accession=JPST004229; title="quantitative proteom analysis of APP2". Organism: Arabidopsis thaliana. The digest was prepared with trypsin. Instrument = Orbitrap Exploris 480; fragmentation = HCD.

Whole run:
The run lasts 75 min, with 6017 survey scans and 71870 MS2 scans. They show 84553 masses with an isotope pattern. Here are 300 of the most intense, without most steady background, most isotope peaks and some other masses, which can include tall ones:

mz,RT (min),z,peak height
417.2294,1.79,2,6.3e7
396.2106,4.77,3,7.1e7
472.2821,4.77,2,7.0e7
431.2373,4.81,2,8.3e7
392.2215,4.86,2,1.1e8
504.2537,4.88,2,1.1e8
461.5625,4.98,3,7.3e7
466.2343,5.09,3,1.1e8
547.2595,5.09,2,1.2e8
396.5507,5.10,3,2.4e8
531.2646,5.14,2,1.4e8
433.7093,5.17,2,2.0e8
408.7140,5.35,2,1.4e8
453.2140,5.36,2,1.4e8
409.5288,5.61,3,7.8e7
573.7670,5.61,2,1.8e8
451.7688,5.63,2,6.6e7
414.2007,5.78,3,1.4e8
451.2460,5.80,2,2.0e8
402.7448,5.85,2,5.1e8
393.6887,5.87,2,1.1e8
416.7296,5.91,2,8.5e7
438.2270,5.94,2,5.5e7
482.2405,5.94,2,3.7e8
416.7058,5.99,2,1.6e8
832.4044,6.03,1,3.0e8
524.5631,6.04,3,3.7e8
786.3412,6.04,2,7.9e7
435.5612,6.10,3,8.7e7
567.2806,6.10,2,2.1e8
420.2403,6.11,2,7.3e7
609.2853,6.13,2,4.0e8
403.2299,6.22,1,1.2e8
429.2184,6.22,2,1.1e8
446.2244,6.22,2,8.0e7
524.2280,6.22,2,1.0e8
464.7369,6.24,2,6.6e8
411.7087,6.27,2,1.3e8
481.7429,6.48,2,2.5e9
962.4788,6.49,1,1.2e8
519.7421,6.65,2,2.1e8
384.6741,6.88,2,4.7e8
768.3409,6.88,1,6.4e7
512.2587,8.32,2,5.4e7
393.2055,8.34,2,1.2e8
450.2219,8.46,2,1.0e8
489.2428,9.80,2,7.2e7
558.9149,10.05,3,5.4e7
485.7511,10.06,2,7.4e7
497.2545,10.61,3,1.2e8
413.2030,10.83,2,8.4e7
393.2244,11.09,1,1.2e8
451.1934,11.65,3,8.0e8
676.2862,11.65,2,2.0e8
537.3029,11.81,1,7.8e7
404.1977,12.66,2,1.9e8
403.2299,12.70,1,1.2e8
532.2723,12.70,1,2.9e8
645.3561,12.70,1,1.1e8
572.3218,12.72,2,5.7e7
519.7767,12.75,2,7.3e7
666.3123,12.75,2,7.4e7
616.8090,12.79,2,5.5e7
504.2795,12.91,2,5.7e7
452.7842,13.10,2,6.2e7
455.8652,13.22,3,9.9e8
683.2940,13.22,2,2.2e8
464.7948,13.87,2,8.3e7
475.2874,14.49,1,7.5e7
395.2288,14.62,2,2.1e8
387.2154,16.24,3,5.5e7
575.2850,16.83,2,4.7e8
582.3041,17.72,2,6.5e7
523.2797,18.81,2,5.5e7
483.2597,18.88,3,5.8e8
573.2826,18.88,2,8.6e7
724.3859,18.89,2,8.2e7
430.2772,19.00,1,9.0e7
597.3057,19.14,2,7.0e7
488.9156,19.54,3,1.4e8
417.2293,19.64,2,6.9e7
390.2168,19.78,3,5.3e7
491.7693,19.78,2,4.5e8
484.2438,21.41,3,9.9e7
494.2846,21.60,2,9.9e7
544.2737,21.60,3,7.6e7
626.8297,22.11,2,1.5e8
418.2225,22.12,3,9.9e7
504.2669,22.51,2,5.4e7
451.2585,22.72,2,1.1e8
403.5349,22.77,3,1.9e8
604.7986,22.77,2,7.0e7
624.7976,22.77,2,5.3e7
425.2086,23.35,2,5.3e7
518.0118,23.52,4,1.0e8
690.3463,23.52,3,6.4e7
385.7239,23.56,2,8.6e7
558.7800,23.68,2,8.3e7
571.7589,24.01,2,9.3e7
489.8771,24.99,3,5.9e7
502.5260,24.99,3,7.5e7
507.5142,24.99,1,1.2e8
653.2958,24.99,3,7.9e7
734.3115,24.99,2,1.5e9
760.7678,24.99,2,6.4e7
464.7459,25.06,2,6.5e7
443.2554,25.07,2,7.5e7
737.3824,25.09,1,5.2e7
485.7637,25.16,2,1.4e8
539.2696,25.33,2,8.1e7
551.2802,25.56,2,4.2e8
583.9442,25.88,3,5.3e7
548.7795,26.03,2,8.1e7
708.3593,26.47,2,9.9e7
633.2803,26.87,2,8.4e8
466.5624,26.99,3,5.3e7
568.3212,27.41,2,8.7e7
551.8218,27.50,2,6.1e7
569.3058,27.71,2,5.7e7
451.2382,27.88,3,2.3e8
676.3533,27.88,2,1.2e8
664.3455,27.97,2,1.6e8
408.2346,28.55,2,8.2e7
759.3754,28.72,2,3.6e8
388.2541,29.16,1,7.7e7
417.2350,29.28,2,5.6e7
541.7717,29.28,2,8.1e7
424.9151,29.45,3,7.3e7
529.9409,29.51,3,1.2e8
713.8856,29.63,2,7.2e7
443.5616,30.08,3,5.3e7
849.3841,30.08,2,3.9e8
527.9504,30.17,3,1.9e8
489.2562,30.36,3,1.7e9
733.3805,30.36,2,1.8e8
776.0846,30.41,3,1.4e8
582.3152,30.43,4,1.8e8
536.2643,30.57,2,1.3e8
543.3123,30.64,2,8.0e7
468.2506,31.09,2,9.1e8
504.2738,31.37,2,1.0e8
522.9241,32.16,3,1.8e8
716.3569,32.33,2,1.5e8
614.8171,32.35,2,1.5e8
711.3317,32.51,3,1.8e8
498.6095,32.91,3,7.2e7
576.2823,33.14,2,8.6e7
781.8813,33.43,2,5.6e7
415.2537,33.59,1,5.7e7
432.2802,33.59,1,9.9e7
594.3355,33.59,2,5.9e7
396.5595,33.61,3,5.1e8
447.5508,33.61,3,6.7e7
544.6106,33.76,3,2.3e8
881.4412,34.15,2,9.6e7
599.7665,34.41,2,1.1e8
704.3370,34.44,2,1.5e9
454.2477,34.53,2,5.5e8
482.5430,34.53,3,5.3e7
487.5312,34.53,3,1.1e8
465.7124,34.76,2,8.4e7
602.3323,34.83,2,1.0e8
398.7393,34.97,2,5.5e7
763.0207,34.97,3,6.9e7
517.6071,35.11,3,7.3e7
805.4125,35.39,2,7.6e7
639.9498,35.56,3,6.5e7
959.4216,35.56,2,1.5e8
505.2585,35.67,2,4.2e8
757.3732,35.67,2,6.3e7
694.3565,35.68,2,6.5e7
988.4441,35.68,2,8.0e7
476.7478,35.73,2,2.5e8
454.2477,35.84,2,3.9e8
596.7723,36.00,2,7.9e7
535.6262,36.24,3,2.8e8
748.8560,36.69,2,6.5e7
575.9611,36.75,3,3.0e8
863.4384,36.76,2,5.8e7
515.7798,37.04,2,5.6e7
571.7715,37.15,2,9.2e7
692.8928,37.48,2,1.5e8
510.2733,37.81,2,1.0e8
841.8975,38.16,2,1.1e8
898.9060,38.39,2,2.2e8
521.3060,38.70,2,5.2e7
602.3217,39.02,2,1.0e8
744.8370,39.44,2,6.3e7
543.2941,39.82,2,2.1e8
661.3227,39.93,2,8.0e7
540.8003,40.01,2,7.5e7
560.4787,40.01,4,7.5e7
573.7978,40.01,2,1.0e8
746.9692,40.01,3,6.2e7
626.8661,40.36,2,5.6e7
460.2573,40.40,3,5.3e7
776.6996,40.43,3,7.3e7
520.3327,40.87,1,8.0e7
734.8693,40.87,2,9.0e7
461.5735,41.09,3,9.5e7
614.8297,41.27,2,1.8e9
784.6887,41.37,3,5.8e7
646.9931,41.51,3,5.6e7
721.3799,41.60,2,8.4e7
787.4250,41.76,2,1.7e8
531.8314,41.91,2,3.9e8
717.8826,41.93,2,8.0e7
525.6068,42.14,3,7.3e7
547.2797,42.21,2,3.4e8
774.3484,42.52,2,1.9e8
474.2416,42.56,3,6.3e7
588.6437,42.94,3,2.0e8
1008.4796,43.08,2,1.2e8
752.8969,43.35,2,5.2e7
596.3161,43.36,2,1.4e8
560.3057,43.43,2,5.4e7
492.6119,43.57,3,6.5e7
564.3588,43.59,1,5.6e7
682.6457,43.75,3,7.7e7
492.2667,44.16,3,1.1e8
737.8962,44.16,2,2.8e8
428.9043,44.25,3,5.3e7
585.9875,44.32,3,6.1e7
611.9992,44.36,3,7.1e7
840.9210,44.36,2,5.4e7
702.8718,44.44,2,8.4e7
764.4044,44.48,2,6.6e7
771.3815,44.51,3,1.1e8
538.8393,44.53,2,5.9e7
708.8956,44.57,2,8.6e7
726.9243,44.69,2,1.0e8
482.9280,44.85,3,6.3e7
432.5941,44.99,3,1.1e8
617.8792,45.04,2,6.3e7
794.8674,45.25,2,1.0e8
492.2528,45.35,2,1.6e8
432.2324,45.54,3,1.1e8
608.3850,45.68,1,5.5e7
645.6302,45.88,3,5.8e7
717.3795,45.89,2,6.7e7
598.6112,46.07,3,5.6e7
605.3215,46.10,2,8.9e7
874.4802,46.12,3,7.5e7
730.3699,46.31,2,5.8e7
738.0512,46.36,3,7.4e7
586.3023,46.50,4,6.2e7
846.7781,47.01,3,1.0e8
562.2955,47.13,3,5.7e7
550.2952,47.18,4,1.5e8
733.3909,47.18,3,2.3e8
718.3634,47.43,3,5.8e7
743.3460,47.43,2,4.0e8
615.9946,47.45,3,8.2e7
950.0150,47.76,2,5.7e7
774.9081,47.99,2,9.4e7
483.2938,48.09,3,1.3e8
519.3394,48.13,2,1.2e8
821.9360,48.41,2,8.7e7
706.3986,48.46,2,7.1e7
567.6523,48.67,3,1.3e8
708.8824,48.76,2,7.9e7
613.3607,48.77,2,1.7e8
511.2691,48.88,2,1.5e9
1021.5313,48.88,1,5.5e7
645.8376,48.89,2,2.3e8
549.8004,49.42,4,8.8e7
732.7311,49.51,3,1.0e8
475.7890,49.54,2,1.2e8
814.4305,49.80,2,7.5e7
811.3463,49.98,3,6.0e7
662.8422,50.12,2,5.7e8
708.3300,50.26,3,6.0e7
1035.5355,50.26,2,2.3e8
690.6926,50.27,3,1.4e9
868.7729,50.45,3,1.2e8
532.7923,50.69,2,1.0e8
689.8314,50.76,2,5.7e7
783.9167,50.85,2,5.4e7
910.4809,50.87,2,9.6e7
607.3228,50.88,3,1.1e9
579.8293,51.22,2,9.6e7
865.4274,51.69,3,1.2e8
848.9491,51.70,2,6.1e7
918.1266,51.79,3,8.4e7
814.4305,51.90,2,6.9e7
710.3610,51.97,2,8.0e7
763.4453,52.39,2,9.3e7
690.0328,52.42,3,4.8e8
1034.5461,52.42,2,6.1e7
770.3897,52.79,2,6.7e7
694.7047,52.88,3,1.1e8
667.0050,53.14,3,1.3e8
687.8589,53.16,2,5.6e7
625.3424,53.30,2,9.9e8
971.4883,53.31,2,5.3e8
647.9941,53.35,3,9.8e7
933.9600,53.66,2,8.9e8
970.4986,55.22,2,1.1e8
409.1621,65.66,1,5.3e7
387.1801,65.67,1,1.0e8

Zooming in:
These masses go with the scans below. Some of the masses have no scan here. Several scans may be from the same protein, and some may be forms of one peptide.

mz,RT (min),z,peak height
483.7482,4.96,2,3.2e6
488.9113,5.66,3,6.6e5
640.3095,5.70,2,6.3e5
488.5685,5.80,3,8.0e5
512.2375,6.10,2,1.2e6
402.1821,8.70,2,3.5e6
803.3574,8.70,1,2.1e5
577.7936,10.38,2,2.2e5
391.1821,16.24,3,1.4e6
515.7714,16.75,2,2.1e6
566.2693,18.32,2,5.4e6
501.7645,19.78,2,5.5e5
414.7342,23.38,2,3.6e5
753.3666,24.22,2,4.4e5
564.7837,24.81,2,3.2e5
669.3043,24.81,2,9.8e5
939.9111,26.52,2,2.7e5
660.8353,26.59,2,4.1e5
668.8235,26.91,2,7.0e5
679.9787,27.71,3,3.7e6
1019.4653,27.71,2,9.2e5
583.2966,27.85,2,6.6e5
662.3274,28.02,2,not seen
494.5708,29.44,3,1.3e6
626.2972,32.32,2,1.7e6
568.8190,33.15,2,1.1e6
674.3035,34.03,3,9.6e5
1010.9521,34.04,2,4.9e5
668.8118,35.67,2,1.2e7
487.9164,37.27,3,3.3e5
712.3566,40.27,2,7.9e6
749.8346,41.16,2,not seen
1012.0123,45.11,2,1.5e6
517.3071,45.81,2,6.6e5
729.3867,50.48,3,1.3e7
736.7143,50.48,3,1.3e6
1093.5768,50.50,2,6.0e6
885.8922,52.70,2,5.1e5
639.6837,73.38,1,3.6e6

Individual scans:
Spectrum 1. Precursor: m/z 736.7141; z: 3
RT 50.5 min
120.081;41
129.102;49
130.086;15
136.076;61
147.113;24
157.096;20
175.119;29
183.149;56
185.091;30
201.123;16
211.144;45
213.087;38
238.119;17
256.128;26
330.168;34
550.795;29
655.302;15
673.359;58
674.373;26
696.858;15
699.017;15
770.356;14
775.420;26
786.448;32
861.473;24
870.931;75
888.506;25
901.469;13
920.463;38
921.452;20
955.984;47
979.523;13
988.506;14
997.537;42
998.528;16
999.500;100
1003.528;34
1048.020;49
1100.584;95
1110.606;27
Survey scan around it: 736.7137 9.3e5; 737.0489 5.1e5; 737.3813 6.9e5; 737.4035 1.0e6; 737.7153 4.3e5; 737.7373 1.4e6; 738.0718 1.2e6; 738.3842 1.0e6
Explained peaks: nothing assigned
Rank 1: unknown

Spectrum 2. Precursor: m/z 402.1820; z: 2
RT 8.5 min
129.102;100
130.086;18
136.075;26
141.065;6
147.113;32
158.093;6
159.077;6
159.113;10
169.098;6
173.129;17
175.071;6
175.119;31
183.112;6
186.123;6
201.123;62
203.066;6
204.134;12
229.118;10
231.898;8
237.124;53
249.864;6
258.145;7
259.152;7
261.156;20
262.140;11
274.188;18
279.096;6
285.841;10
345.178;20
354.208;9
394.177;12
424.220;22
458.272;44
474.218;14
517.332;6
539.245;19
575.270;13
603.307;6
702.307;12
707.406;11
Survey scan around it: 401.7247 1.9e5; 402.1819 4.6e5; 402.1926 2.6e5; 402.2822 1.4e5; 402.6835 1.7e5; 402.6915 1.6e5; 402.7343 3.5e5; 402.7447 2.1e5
Explained peaks:
y1+: 147.113
y2+: 204.134
y3+: 261.156
y4+: 424.220
y5+: 539.245
y6+: 702.307
y1-H2O+: 129.102
y1-NH3+: 130.086
y2-H2O+: 186.123
a2+: 237.124
Y immonium: 136.075
Rank 1: TYDYGGK (prob. 99%)
From: ATP synthase subunit beta-1, mitochondrial (At5g08670, P83483) (or a close relative)

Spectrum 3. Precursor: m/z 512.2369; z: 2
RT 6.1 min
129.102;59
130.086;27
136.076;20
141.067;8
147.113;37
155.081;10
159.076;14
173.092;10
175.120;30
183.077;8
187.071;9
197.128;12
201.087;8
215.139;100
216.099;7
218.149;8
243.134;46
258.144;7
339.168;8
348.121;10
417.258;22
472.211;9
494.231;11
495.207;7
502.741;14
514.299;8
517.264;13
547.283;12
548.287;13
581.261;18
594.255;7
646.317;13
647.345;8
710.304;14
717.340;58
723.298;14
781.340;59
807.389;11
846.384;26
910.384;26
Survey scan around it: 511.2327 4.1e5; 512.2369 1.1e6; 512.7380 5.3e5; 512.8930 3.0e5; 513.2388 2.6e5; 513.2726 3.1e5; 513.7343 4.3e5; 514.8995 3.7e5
Explained peaks:
y1+: 147.113
y4+: 494.231
y5+: 581.261
y6+: 710.304
y7+: 781.340
y8+: 910.384
b2+: 243.134
y1-H2O+: 129.102
y1-NH3+: 130.086
y2-H2O+: 258.144
y5-CH4SO+: 517.264
y7-CH4SO+: 717.340
y8-CH4SO+: 846.384
a2+: 215.139
int EA-CO: 173.092
int EA-H2O: 183.077
int EA: 201.087
int M[Oxidation]AE: 348.121
Rank 1: IEAESM[Oxidation]AEK (prob. 99%)
From: GPI-anchored adhesin-like protein (MRO11.7, Q9FF91)

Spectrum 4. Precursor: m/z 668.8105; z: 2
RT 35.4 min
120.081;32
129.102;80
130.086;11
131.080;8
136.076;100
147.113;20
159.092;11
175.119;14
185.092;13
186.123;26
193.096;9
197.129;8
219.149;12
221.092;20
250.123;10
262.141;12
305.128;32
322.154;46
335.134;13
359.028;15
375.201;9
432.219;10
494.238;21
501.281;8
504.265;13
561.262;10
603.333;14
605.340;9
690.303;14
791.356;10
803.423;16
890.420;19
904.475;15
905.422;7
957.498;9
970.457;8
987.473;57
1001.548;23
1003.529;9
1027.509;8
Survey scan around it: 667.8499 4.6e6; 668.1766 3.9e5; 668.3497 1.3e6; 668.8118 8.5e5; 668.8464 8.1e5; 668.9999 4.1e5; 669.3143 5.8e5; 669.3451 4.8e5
Explained peaks:
y1+: 147.113
y3+: 375.201
y4+: 432.219
y5+: 561.262
y6+: 690.303
y8+: 890.420
y9+: 987.473
y9++: 494.238
y1-H2O+: 129.102
y1-NH3+: 130.086
y9-NH3+: 970.457
a2+: 322.154
int PS: 185.092
Y immonium: 136.076
W immonium: 159.092
Rank 1: WYPSIEEGNNK (prob. 99%)
From: UPF0603 protein At1g54780, chloroplastic (At1g54780, Q9ZVL6)

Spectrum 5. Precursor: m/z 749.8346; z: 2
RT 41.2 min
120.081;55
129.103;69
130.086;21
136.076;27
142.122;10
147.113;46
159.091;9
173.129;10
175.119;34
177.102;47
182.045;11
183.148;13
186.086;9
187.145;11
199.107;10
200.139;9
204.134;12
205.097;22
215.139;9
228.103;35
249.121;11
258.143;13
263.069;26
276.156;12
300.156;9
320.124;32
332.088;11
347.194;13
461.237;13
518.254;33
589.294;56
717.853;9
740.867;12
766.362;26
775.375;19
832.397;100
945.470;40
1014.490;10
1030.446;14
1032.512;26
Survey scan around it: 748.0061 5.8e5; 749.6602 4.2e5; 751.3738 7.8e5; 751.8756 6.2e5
Explained peaks:
y1+: 147.113
y2+: 276.156
y3+: 347.194
y4+: 461.237
y5+: 518.254
y6+: 589.294
y7+: 775.375
y8+: 832.397
y10+: 1032.512
b2+: 205.097
b3+: 320.124
y1-H2O+: 129.103
y1-NH3+: 130.086
y2-H2O+: 258.143
a2+: 177.102
int NA: 186.086
int DM[Oxidation]: 263.069
F immonium: 120.081
W immonium: 159.091
Rank 1: GFDM[Oxidation]SLGWAGNAEK (prob. 99%)
From: Protein PLANT CADMIUM RESISTANCE 1 (PCR1, Q9LQU2)

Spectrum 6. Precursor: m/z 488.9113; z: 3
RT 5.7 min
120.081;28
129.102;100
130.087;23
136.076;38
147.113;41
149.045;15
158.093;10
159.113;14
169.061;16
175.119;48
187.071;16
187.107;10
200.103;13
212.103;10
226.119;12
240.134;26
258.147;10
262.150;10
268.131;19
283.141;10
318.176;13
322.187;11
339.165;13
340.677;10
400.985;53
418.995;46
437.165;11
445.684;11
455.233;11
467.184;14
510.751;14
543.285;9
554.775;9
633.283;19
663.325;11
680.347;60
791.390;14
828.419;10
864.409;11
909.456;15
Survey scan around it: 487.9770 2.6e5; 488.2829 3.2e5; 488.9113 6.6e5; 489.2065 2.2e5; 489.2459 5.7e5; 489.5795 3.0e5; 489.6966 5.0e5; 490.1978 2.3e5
Explained peaks:
y1+: 147.113
y3+: 318.176
y4+: 455.233
y6+: 680.347
y6++: 340.677
y8+: 909.456
y10++: 554.775
b2+: 187.071
y1-H2O+: 129.102
y1-NH3+: 130.087
y2-NH3+: 187.107
y6-NH3+: 663.325
y9-NH3++: 510.751
b2-H2O+: 169.061
b3-H2O+: 268.131
b4-H2O+: 339.165
a3+: 258.147
Rank 1: EGVAAQTQPQHNGK (prob. 99%)
From: Protein BONZAI 2 (BON2, Q5S1W2)

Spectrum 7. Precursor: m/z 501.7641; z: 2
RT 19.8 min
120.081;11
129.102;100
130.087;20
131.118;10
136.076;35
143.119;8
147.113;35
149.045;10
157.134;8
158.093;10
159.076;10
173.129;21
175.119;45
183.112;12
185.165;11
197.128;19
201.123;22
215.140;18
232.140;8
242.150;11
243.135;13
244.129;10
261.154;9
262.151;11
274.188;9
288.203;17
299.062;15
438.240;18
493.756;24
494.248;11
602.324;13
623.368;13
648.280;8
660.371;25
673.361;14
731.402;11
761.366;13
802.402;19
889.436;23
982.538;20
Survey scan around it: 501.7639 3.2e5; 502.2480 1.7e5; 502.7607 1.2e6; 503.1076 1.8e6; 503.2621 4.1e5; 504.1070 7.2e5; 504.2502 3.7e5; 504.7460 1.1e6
Explained peaks:
y1+: 175.119
y2+: 288.203
y5+: 602.324
y6+: 673.361
y7+: 802.402
y8+: 889.436
b2+: 201.123
y1-NH3+: 158.093
b2-H2O+: 183.112
a2+: 173.129
Rank 1: LSEAAENLR (prob. 99%)
From: Uncharacterized protein (At1g06510, A0A654E7L6)

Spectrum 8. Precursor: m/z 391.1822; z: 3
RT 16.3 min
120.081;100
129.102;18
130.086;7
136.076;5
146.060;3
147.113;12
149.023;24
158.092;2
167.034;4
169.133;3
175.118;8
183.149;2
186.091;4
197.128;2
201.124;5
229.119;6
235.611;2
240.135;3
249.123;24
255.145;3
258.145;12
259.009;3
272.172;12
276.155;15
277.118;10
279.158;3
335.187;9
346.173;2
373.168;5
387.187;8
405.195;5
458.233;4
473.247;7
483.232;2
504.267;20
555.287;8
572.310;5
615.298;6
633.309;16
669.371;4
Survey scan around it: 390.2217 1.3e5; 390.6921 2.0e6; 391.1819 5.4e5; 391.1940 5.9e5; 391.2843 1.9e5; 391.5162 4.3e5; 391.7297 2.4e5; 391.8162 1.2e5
Explained peaks: nothing assigned
Rank 1: no reliable match

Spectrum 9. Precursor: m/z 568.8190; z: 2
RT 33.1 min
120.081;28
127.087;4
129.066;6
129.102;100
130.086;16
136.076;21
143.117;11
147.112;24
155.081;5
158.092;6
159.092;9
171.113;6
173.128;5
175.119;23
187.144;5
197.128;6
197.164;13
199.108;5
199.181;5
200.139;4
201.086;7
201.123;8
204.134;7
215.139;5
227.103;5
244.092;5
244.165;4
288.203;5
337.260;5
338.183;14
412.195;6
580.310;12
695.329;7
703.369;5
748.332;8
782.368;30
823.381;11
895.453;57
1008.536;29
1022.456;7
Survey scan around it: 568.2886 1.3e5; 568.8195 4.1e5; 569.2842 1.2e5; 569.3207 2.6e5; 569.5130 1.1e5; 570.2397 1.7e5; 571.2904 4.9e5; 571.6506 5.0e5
Explained peaks:
y1+: 175.119
y2+: 338.183
y4+: 580.310
y6+: 782.368
y7+: 895.453
y8+: 1008.536
y1-NH3+: 158.092
b3-H2O+: 337.260
Y immonium: 136.076
Rank 1: KLLSDLEYR (prob. 99%)
From: UPF0603 protein At1g54780, chloroplastic (At1g54780, Q9ZVL6)

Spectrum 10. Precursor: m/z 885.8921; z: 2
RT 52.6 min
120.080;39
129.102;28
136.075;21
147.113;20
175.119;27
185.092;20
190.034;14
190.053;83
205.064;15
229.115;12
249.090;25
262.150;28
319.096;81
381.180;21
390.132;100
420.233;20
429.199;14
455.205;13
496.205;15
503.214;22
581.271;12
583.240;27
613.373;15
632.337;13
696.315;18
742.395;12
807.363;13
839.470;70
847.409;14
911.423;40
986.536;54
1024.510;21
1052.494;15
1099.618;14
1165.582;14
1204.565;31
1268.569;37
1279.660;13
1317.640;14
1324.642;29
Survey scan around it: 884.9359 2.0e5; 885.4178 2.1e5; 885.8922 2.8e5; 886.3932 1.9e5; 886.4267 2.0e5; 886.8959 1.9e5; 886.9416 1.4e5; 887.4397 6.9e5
Explained peaks:
y1+: 147.113
y3+: 381.180
y4+: 496.205
y5+: 583.240
y6+: 696.315
y8+: 911.423
y9+: 1024.510
y11+: 1268.569
b1+: 190.053
b2+: 319.096
b3+: 390.132
b4+: 503.214
y1-H2O+: 129.102
y7-NH3+: 807.363
y8-CH4SO+: 847.409
y11-CH4SO+: 1204.565
int EAID: 429.199
Rank 1: [Acetyl]-M[Oxidation]EAIDELSQLSDSM[Oxidation]K (prob. 99%)
From: Dynamin-2A (DRP2A, Q9SE83)

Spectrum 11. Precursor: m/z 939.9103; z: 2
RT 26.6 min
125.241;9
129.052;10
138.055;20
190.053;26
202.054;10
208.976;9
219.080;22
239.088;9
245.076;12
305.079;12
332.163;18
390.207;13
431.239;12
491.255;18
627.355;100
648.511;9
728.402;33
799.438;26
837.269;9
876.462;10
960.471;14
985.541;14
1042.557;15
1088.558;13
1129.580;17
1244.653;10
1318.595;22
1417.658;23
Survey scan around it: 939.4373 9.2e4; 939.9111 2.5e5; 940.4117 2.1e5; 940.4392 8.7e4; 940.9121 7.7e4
Explained peaks:
y3+: 431.239
y5+: 627.355
y6+: 728.402
y7+: 799.438
y9+: 985.541
y10+: 1042.557
y11+: 1129.580
b1+: 190.053
b2+: 305.079
int DE: 245.076
Rank 1: [Acetyl]-M[Oxidation]DESGGDSGSVATPVQQR (prob. 99%)
From: Protein RER1A (RER1A, O48670)
Probable co-eluting peptide: AM[Oxidation]LEVDDQQQNVTSQR [z=2] - b2+ 219.080, b3+ 332.163, y3+ 390.207, y4+ 491.255, y11+ 1318.595, y12+ 1417.658

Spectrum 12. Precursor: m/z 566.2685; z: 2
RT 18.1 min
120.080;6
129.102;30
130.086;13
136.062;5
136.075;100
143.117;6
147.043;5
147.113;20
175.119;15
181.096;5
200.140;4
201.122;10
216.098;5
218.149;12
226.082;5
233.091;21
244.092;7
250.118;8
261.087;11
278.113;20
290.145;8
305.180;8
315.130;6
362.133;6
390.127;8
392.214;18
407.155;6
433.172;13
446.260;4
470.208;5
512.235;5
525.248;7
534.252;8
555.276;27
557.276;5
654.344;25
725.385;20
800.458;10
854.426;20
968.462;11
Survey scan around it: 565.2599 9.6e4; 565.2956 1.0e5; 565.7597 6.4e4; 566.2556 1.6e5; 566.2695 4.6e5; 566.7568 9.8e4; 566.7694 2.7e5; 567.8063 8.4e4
Explained peaks:
y1+: 147.113
y2+: 218.149
y3+: 305.180
y4+: 392.214
y5+: 555.276
y6+: 654.344
y7+: 725.385
y8+: 854.426
y9+: 968.462
b2+: 278.113
b3+: 407.155
y1-H2O+: 129.102
y1-NH3+: 130.086
y2-H2O+: 200.140
y2-NH3+: 201.122
b2-NH3+: 261.087
b3-NH3+: 390.127
a2+: 250.118
int NE-CO: 216.098
int NE-H2O: 226.082
int NE: 244.092
int NEA: 315.130
Y immonium: 136.075
Rank 1: YNEAVYSSAK (prob. 99%)
From: UPF0603 protein At1g54780, chloroplastic (At1g54780, Q9ZVL6)

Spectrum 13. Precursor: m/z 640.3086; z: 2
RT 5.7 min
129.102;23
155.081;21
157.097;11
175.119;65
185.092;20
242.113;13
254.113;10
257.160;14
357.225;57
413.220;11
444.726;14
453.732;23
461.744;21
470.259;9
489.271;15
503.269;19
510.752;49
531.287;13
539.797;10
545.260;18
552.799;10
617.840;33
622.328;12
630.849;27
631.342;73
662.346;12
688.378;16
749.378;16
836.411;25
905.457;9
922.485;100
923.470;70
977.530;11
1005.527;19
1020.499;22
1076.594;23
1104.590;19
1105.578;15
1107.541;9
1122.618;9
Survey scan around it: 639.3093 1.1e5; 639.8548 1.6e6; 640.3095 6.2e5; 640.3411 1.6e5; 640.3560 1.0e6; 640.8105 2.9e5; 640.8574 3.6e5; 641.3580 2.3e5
Explained peaks:
y7+: 662.346
y8+: 749.378
y9+: 836.411
y11+: 1020.499
y11++: 510.752
y1-H2O+: 129.102
y12-H2O++: 545.260
b2-H2O+: 155.081
b3-H2O+: 242.113
Rank 1: ATSPSSSSSAGNVK (prob. 90%)
From: GPI inositol-deacylase (At5g17670, A0A5S9Y515)

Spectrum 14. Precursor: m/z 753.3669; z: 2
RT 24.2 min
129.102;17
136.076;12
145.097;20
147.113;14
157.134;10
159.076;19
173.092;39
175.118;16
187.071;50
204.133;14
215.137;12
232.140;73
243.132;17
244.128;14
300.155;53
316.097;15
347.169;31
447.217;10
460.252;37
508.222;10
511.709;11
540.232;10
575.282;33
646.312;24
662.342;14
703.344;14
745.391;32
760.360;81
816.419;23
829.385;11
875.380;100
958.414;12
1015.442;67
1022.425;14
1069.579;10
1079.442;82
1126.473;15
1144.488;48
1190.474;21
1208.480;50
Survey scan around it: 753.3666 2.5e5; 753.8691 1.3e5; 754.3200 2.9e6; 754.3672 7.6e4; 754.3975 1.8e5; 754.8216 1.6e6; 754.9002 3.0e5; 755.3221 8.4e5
Explained peaks:
y1+: 147.113
y2+: 204.133
y4+: 447.217
y5+: 575.282
y6+: 646.312
y7+: 745.391
y8+: 816.419
b2+: 173.092
b3+: 244.128
y1-H2O+: 129.102
a2+: 145.097
Rank 1: TAAEGM[Oxidation]LAVAQNEGK (prob. 99%)
From: Elongation factor Ts, mitochondrial (EFTS, Q5XF75)

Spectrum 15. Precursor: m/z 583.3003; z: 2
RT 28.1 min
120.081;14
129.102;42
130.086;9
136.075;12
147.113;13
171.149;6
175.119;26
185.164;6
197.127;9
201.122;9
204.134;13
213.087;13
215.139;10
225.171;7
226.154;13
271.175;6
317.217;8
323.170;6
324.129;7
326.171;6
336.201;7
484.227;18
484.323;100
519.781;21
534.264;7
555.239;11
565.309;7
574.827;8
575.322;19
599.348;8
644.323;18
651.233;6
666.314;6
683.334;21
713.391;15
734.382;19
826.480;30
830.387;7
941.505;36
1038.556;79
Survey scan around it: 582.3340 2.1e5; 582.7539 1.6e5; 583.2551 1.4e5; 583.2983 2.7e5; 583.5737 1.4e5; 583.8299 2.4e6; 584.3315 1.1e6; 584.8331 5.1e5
Explained peaks:
y1+: 175.119
y5+: 534.264
y7+: 734.382
F immonium: 120.081
Rank 1: FGQVSISNASR (prob. 90%)
From: Citrate synthase 2, peroxisomal (CSY2, Q9LXS6)
Probable co-eluting peptide: KPDLNDPVLR [z=2] - b2+ 226.154, y4+ 484.323, y5+ 599.348, b6+ 683.334, y6+ 713.391, y7+ 826.480, y8+ 941.505, y9+ 1038.556

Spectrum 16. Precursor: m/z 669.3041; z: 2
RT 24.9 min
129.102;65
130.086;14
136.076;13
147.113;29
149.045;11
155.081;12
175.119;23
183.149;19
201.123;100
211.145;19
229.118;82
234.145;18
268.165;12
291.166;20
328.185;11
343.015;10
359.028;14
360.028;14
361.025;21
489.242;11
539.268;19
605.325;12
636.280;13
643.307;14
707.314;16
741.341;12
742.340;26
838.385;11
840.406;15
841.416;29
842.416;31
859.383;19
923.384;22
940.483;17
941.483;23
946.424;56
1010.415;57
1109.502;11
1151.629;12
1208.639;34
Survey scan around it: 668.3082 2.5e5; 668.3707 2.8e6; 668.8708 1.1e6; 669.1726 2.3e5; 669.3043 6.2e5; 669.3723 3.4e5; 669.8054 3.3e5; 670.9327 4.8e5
Explained peaks:
y1+: 175.119
y4+: 489.242
y5+: 636.280
y6+: 707.314
y8+: 923.384
y9+: 1010.415
y10+: 1109.502
b2+: 229.118
b3+: 328.185
y9-CH4SO+: 946.424
a2+: 201.123
Rank 1: DLVSSEAM[Oxidation]ANER (prob. 99%)
From: Elongation factor Ts, mitochondrial (EFTS, Q5XF75)

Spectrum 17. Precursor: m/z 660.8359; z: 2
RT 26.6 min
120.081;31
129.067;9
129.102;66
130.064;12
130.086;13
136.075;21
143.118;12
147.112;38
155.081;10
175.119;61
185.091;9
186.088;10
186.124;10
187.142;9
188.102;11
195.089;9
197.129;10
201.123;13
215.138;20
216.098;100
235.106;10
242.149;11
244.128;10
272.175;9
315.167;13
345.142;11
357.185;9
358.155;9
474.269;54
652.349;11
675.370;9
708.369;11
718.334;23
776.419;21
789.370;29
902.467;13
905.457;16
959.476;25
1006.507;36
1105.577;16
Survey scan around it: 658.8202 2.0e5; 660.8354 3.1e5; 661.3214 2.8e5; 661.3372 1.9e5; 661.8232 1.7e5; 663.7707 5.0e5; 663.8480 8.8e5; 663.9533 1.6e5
Explained peaks:
y1+: 147.112
y7+: 675.370
y8+: 776.419
y9+: 905.457
y10+: 1006.507
y11+: 1105.577
b2+: 216.098
b3+: 315.167
y1-H2O+: 129.102
y1-NH3+: 130.086
y2-NH3+: 201.123
a2+: 188.102
int SAAD: 345.142
Rank 1: TNVTETSAADLAK (prob. 99%)
From: At1g63610 (F24D7.19, Q9CAC8)

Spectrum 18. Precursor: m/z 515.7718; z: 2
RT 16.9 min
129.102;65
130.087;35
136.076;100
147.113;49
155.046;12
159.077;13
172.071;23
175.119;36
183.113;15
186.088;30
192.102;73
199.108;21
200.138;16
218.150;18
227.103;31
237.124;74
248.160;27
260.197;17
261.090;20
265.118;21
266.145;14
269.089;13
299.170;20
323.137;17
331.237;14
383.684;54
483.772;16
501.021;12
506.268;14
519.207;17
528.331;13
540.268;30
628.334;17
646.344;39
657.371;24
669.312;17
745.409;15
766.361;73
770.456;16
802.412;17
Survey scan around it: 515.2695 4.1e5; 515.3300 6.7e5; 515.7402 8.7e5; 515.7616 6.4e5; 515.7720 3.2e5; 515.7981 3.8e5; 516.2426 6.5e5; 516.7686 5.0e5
Explained peaks:
y1+: 147.113
y4+: 528.331
y5+: 657.371
y6+: 770.456
b2+: 261.090
y1-H2O+: 129.102
y1-NH3+: 130.087
precursor-CH4SO++: 483.772
Rank 1: [Acetyl]-AM[Oxidation]IEQRPK (prob. 90%)
From: Pyruvate kinase (AXX17_At5g55530, A0A178UH02)

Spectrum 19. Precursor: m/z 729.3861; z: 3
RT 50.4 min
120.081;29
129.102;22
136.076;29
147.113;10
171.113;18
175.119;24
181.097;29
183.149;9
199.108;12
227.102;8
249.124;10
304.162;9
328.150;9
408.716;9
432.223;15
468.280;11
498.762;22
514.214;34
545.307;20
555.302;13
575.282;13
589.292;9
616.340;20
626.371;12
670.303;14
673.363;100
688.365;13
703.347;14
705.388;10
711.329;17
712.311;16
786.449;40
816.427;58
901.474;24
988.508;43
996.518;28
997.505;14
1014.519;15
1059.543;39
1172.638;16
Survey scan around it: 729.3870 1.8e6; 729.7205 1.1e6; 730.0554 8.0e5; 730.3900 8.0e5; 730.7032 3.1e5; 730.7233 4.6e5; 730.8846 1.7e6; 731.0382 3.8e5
Explained peaks:
y1+: 175.119
y2+: 304.162
y3+: 432.223
y4+: 545.307
y5+: 616.340
y6+: 673.363
y7+: 786.449
y8+: 901.474
y9+: 988.508
y10+: 1059.543
y11+: 1172.638
b5+: 468.280
b7+: 688.365
b8+: 816.427
b10+: 1014.519
b10-H2O+: 996.518
b10-NH3+: 997.505
a2+: 183.149
int AV: 171.113
int PT-H2O: 181.097
int PT: 199.108
int PSAVGY: 575.282
Y immonium: 136.076
Rank 1: IPSAVGYQPTLASDLGALQER (prob. 99%)
From: ATP synthase subunit beta-1, mitochondrial (At5g08670, P83483) (or a close relative)

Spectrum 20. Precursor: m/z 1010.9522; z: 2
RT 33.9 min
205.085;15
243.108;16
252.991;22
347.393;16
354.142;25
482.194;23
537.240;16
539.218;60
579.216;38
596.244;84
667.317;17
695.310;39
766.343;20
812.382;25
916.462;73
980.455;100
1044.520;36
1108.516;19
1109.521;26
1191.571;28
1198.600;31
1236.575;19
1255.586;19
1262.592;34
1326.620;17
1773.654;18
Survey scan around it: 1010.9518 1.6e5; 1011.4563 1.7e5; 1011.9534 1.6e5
Explained peaks:
y5+: 537.240
y7+: 812.382
y9+: 980.455
y11+: 1108.516
b3+: 354.142
b4+: 482.194
b5+: 539.218
b6+: 596.244
b7+: 695.310
b8+: 766.343
y9-CH4SO+: 916.462
y11-CH4SO+: 1044.520
y13-CH4SO+: 1262.592
b6-NH3+: 579.216
a7+: 667.317
int QN: 243.108
y11+ isotope: 1109.521
Rank 1: [Gln->pyro-Glu]-QQNQGGVAM[Oxidation]GAPAFQGGM[Oxidation]TR (prob. 99%)
From: Protein PLANT CADMIUM RESISTANCE 1 (PCR1, Q9LQU2)

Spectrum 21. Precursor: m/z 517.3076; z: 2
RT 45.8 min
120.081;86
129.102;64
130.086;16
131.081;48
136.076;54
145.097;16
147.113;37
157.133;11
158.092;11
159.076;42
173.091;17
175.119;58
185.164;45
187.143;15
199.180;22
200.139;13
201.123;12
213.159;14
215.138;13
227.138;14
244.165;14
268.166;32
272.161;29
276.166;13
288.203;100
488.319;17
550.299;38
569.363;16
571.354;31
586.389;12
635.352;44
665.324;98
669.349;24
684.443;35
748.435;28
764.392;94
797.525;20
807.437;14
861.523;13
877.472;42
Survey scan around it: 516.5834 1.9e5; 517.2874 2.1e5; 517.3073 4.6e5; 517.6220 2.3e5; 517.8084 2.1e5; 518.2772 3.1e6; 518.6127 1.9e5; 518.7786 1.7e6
Explained peaks:
y1+: 175.119
y2+: 276.166
y4+: 488.319
y5+: 635.352
y6+: 748.435
y7+: 861.523
b2+: 173.091
y1-NH3+: 158.092
y5-CH4SO+: 571.354
y6-CH4SO+: 684.443
y7-CH4SO+: 797.525
b3-H2O+: 268.166
a2+: 145.097
Rank 1: ATLIM[Oxidation]VLTR (prob. 99%)
From: Pyruvate kinase (AXX17_At5g55530, A0A178UH02)

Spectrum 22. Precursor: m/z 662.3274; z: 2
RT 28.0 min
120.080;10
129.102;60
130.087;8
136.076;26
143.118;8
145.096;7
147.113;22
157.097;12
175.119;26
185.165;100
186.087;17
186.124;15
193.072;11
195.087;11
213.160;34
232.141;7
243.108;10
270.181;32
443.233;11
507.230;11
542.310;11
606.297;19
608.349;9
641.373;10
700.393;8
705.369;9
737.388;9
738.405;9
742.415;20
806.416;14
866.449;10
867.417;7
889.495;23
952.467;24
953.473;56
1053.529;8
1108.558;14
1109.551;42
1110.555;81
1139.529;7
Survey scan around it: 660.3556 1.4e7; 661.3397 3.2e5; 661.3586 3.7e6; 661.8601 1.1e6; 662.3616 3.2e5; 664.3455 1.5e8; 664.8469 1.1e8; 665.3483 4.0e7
Explained peaks:
y1+: 175.119
y4+: 507.230
y5+: 606.297
y6+: 705.369
y7+: 806.416
y8+: 953.473
b2+: 186.087
b3+: 243.108
y4-CH4SO+: 443.233
y6-CH4SO+: 641.373
y7-CH4SO+: 742.415
int VVA: 270.181
F immonium: 120.080
Rank 1: ANGQFTVVANM[Oxidation]R (prob. 99%)
From: ATP phosphoribosyltransferase 2, chloroplastic (HISN1B, Q8GSJ1)

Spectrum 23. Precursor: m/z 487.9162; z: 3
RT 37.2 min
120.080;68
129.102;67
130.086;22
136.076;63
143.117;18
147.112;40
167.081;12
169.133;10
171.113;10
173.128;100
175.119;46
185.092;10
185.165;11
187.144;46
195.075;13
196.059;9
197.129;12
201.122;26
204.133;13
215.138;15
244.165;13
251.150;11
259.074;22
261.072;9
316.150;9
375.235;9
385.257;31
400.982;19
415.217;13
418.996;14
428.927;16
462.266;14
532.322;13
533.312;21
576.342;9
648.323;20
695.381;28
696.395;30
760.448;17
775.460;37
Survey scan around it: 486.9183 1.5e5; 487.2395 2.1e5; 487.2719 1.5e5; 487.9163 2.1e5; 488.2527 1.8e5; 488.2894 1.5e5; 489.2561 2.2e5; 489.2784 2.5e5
Explained peaks:
y1+: 175.119
y3+: 375.235
y4+: 462.266
b2+: 251.150
Y immonium: 136.076
Rank 1: LHYADLTDASSLR (prob. 99%)
From: GDP-mannose 4,6 dehydratase 2 (MUR1, P93031)

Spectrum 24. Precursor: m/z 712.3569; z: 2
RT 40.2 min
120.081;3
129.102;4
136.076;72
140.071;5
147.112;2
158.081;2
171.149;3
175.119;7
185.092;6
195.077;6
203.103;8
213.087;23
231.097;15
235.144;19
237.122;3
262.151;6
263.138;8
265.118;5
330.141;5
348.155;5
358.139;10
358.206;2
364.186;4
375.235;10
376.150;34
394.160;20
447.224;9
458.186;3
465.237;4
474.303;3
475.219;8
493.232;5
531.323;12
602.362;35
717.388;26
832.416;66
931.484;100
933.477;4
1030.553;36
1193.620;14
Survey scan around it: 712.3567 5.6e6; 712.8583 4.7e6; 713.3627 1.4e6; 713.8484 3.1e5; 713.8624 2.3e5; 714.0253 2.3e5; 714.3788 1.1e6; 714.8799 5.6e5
Explained peaks:
y1+: 175.119
y2+: 262.151
y3+: 375.235
y4+: 474.303
y5+: 531.323
y6+: 602.362
y7+: 717.388
y8+: 832.416
y9+: 931.484
y10+: 1030.553
y11+: 1193.620
b2+: 231.097
b3+: 394.160
b4+: 493.232
y3-NH3+: 358.206
b2-H2O+: 213.087
b3-H2O+: 376.150
b4-H2O+: 475.219
a2+: 203.103
a4+: 465.237
int YV-CO: 235.144
int TY-CO: 237.122
int YV: 263.138
int TY: 265.118
int TYV: 364.186
Y immonium: 136.076
Rank 1: ETYVVDDAGVLSR (prob. 99%)
From: UPF0603 protein At1g54780, chloroplastic (At1g54780, Q9ZVL6)

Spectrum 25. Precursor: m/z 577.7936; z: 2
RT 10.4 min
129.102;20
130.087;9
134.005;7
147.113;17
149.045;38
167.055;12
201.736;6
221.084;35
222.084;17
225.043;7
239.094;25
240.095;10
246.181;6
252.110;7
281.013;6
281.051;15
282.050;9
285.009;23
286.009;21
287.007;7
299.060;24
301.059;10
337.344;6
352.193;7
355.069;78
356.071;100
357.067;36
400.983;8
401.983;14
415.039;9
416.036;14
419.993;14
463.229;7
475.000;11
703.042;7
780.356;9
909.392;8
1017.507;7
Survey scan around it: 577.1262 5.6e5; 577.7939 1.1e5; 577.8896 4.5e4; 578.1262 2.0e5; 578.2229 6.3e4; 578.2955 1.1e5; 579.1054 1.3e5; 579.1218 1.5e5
Explained peaks:
y1+: 147.113
y2+: 246.181
y9+: 1017.507
b2+: 252.110
b7+: 780.356
b8+: 909.392
y1-H2O+: 129.102
y1-NH3+: 130.087
Rank 1: HNSIQAEEVK (prob. 90%)
From: Uncharacterized protein At3g49140 (At3g49140, Q0WMN5)

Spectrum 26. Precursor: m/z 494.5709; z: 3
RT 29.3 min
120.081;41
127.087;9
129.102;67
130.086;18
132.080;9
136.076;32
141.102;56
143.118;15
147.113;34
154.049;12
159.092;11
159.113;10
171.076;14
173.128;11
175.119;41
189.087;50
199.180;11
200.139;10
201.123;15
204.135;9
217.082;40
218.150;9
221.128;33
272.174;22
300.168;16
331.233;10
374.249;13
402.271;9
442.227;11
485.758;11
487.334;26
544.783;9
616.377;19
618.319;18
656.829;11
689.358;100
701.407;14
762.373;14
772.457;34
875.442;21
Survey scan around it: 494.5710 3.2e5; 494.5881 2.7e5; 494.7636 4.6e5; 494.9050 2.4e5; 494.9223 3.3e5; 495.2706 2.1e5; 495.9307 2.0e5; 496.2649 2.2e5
Explained peaks:
y1+: 175.119
y3+: 374.249
y4+: 487.334
y5+: 616.377
y9++: 544.783
Rank 1: M[Oxidation]M[Oxidation]VDEDLELAKR (prob. 90%)
From: GDP-mannose 4,6 dehydratase 2 (MUR1, P93031) (or a close relative)

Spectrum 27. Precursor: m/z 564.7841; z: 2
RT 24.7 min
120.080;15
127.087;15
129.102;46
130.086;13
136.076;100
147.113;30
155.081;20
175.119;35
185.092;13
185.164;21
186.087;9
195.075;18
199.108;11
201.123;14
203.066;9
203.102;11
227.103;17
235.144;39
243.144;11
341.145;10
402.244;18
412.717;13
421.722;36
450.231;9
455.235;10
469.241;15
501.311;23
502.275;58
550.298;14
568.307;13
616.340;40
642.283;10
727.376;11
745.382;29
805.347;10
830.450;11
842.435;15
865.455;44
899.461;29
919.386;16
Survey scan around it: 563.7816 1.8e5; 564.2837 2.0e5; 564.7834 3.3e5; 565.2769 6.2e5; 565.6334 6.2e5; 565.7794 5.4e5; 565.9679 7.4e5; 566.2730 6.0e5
Explained peaks:
y1+: 147.113
b2+: 203.066
y1-H2O+: 129.102
y1-NH3+: 130.086
y8-NH3++: 455.235
Y immonium: 136.076
Rank 1: SDAM[Oxidation]VVVYTK (prob. 60%)
From: Protein BONZAI 2 (BON2, Q5S1W2), if the peptide is right

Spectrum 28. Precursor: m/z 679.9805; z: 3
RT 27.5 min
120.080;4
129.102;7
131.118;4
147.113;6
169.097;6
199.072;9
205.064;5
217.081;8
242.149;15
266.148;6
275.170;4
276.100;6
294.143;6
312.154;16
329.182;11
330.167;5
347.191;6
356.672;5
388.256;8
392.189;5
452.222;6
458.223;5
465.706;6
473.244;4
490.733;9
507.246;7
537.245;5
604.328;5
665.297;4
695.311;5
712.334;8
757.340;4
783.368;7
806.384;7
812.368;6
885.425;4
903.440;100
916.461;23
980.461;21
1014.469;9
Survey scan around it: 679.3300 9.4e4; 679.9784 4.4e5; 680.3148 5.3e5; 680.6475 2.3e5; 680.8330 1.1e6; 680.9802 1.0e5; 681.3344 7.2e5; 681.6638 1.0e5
Compared with scan 20, this peptide measures about 17.03 Da heavier. Recurring here: scan 20's y5+, y7+ and y9+. Shifted by that mass: that scan's b7+ to 712.334, b8+ to 783.368.
Explained peaks:
y5+: 537.245
y6+: 665.297
y7+: 812.368
y9+: 980.461
y9++: 490.733
b7+: 712.334
b8+: 783.368
y5-CH4SO+: 473.244
y9-CH4SO+: 916.461
b7-NH3+: 695.311
F immonium: 120.080
Rank 1: QQNQGGVAM[Oxidation]GAPAFQGGM[Oxidation]TR (prob. 90%)
From: Protein PLANT CADMIUM RESISTANCE 1 (PCR1, Q9LQU2)

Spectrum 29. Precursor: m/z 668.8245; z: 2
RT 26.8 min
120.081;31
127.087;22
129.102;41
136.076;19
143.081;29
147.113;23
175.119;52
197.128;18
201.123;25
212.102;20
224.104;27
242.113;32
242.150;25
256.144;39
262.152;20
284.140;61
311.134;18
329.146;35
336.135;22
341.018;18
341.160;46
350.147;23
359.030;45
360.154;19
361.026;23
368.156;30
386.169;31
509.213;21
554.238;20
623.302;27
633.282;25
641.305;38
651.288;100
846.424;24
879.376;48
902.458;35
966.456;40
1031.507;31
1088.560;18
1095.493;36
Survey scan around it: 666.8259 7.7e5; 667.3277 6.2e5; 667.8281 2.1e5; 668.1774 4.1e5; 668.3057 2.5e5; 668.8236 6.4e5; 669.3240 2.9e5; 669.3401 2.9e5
Explained peaks:
y1+: 175.119
y2+: 262.152
y8+: 966.456
y9+: 1095.493
b2+: 143.081
b3+: 242.150
y8-CH4SO+: 902.458
Rank 1: AAVESEM[Oxidation]EVLSR (prob. 90%)
From: GPI-anchored adhesin-like protein (MRO11.7, Q9FF91)

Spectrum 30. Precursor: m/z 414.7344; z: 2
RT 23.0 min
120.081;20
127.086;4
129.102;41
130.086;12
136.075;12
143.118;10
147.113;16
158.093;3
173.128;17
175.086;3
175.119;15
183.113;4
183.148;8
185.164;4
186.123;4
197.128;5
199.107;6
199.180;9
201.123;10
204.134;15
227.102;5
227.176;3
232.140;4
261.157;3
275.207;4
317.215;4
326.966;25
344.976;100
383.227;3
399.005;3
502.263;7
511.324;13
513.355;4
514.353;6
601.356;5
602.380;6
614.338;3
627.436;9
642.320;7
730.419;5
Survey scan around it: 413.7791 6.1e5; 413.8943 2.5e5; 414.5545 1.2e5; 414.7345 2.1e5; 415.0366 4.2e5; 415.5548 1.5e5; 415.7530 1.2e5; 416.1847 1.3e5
Explained peaks: nothing assigned
Rank 1: not identified

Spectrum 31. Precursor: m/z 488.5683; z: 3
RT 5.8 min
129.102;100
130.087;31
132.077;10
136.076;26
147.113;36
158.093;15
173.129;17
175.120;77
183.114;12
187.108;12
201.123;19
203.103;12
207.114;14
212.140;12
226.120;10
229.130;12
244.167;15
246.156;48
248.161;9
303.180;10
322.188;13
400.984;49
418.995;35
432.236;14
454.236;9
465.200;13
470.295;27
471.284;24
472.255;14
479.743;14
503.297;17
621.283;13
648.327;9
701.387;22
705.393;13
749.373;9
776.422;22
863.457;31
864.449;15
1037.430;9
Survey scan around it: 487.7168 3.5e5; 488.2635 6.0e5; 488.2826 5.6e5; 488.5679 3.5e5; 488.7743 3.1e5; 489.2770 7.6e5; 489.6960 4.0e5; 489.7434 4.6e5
Explained peaks:
y1+: 175.120
y2+: 303.180
y4+: 503.297
y1-NH3+: 158.093
b2-H2O+: 226.120
Rank 1: KDPNQSSGM[Oxidation]SIQR (prob. 90%)
From: Pectinesterase 1 (PME1, Q43867)

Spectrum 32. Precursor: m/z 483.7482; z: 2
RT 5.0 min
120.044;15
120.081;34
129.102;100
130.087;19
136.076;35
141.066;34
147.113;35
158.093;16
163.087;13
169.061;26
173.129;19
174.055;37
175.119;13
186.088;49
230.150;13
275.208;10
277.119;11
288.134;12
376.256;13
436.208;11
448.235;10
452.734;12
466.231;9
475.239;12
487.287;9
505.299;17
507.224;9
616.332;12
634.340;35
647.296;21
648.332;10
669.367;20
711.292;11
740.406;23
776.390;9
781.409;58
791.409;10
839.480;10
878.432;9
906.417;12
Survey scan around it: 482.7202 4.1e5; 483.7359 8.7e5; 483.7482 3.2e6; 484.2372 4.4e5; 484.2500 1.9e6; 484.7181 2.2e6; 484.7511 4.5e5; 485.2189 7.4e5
Explained peaks:
y1+: 147.113
y2+: 275.208
y3+: 376.256
y4+: 505.299
y5+: 634.340
y6+: 781.409
y7++: 448.235
b2+: 186.088
y1-H2O+: 129.102
y1-NH3+: 130.087
y4-H2O+: 487.287
y5-H2O+: 616.332
y7-NH3+: 878.432
b2-NH3+: 169.061
a2+: 158.093
precursor-NH3++: 475.239
int TK: 230.150
int FE: 277.119
F immonium: 120.081
Rank 1: ANFEETKK (prob. 99%)
From: Phosphoenolpyruvate carboxylase 1 (PPC1, Q9MAH0)

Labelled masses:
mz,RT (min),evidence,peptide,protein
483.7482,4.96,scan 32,ANFEETKK,PPC1
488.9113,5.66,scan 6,EGVAAQTQPQHNGK,BON2
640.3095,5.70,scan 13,ATSPSSSSSAGNVK,GPI inositol-deacylase (A0A5S9Y515)
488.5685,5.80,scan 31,KDPNQSSGM[Oxidation]SIQR,PME1
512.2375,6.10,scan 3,IEAESM[Oxidation]AEK,MRO11.7
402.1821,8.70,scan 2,TYDYGGK,At5g08670 (or a close relative)
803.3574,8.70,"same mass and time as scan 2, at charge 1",TYDYGGK,At5g08670 (or a close relative)
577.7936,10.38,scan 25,HNSIQAEEVK,At3g49140
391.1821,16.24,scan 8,unlabelled,-
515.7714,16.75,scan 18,[Acetyl]-AM[Oxidation]IEQRPK,Pyruvate kinase (A0A178UH02)
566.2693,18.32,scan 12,YNEAVYSSAK,At1g54780
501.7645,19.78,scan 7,LSEAAENLR,Uncharacterized protein (A0A654E7L6)
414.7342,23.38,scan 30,unlabelled,-
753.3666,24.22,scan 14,TAAEGM[Oxidation]LAVAQNEGK,EFTS
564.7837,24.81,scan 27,SDAM[Oxidation]VVVYTK (uncertain),"BON2, if the peptide is right"
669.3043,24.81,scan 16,DLVSSEAM[Oxidation]ANER,EFTS
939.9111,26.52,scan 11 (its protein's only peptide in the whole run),[Acetyl]-M[Oxidation]DESGGDSGSVATPVQQR,RER1A (rests on one peptide)
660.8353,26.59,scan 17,TNVTETSAADLAK,F24D7.19
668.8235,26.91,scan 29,AAVESEM[Oxidation]EVLSR,MRO11.7
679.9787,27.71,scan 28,QQNQGGVAM[Oxidation]GAPAFQGGM[Oxidation]TR,PCR1
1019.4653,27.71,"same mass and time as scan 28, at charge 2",QQNQGGVAM[Oxidation]GAPAFQGGM[Oxidation]TR,PCR1
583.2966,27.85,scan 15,FGQVSISNASR,CSY2
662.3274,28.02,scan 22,ANGQFTVVANM[Oxidation]R,HISN1B
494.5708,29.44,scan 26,M[Oxidation]M[Oxidation]VDEDLELAKR,MUR1 (or a close relative)
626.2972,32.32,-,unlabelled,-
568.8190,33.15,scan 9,KLLSDLEYR,At1g54780
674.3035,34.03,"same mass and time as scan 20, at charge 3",[Gln->pyro-Glu]-QQNQGGVAM[Oxidation]GAPAFQGGM[Oxidation]TR,PCR1
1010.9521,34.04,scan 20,[Gln->pyro-Glu]-QQNQGGVAM[Oxidation]GAPAFQGGM[Oxidation]TR,PCR1
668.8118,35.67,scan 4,WYPSIEEGNNK,At1g54780
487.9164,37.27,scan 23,LHYADLTDASSLR,MUR1
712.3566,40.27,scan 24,ETYVVDDAGVLSR,At1g54780
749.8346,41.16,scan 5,GFDM[Oxidation]SLGWAGNAEK,PCR1
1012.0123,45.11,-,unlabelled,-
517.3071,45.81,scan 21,ATLIM[Oxidation]VLTR,Pyruvate kinase (A0A178UH02)
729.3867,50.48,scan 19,IPSAVGYQPTLASDLGALQER,At5g08670 (or a close relative)
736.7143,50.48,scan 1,unlabelled,-
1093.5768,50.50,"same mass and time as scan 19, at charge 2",IPSAVGYQPTLASDLGALQER,At5g08670 (or a close relative)
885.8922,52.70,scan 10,[Acetyl]-M[Oxidation]EAIDELSQLSDSM[Oxidation]K,DRP2A
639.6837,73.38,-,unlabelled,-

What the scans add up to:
- Scans 2 and 19: 2 peptides of ATP synthase subunit beta-1, mitochondrial (At5g08670, P83483). These scans cover residues 74-80 and 352-372 of its 556 residues. Each could also come from a close relative.
- Scans 3 and 29: 2 peptides of GPI-anchored adhesin-like protein (MRO11.7, Q9FF91). These scans cover residues 643-651 and 715-726 of its 946 residues.
- Scans 4, 9, 12 and 24: 4 peptides of UPF0603 protein At1g54780, chloroplastic (At1g54780, Q9ZVL6). These scans cover residues 97-109, 117-125, 155-165 and 211-220 of its 285 residues.
- Scans 5, 20 and 28: 2 peptides of Protein PLANT CADMIUM RESISTANCE 1 (PCR1, Q9LQU2). These scans cover residues 118-151 of its 151 residues.
- Scans 14 and 16: 2 peptides of Elongation factor Ts, mitochondrial (EFTS, Q5XF75). These scans cover residues 125-139 and 294-305 of its 395 residues.
- Scans 18 and 21: 2 peptides of Pyruvate kinase (AXX17_At5g55530, A0A178UH02). These scans cover residues 2-9 and 383-391 of its 498 residues.
- Scans 23 and 26: 2 peptides of GDP-mannose 4,6 dehydratase 2 (MUR1, P93031). These scans cover residues 87-99 and 346-357 of its 373 residues. 1 of the peptides could also come from a close relative.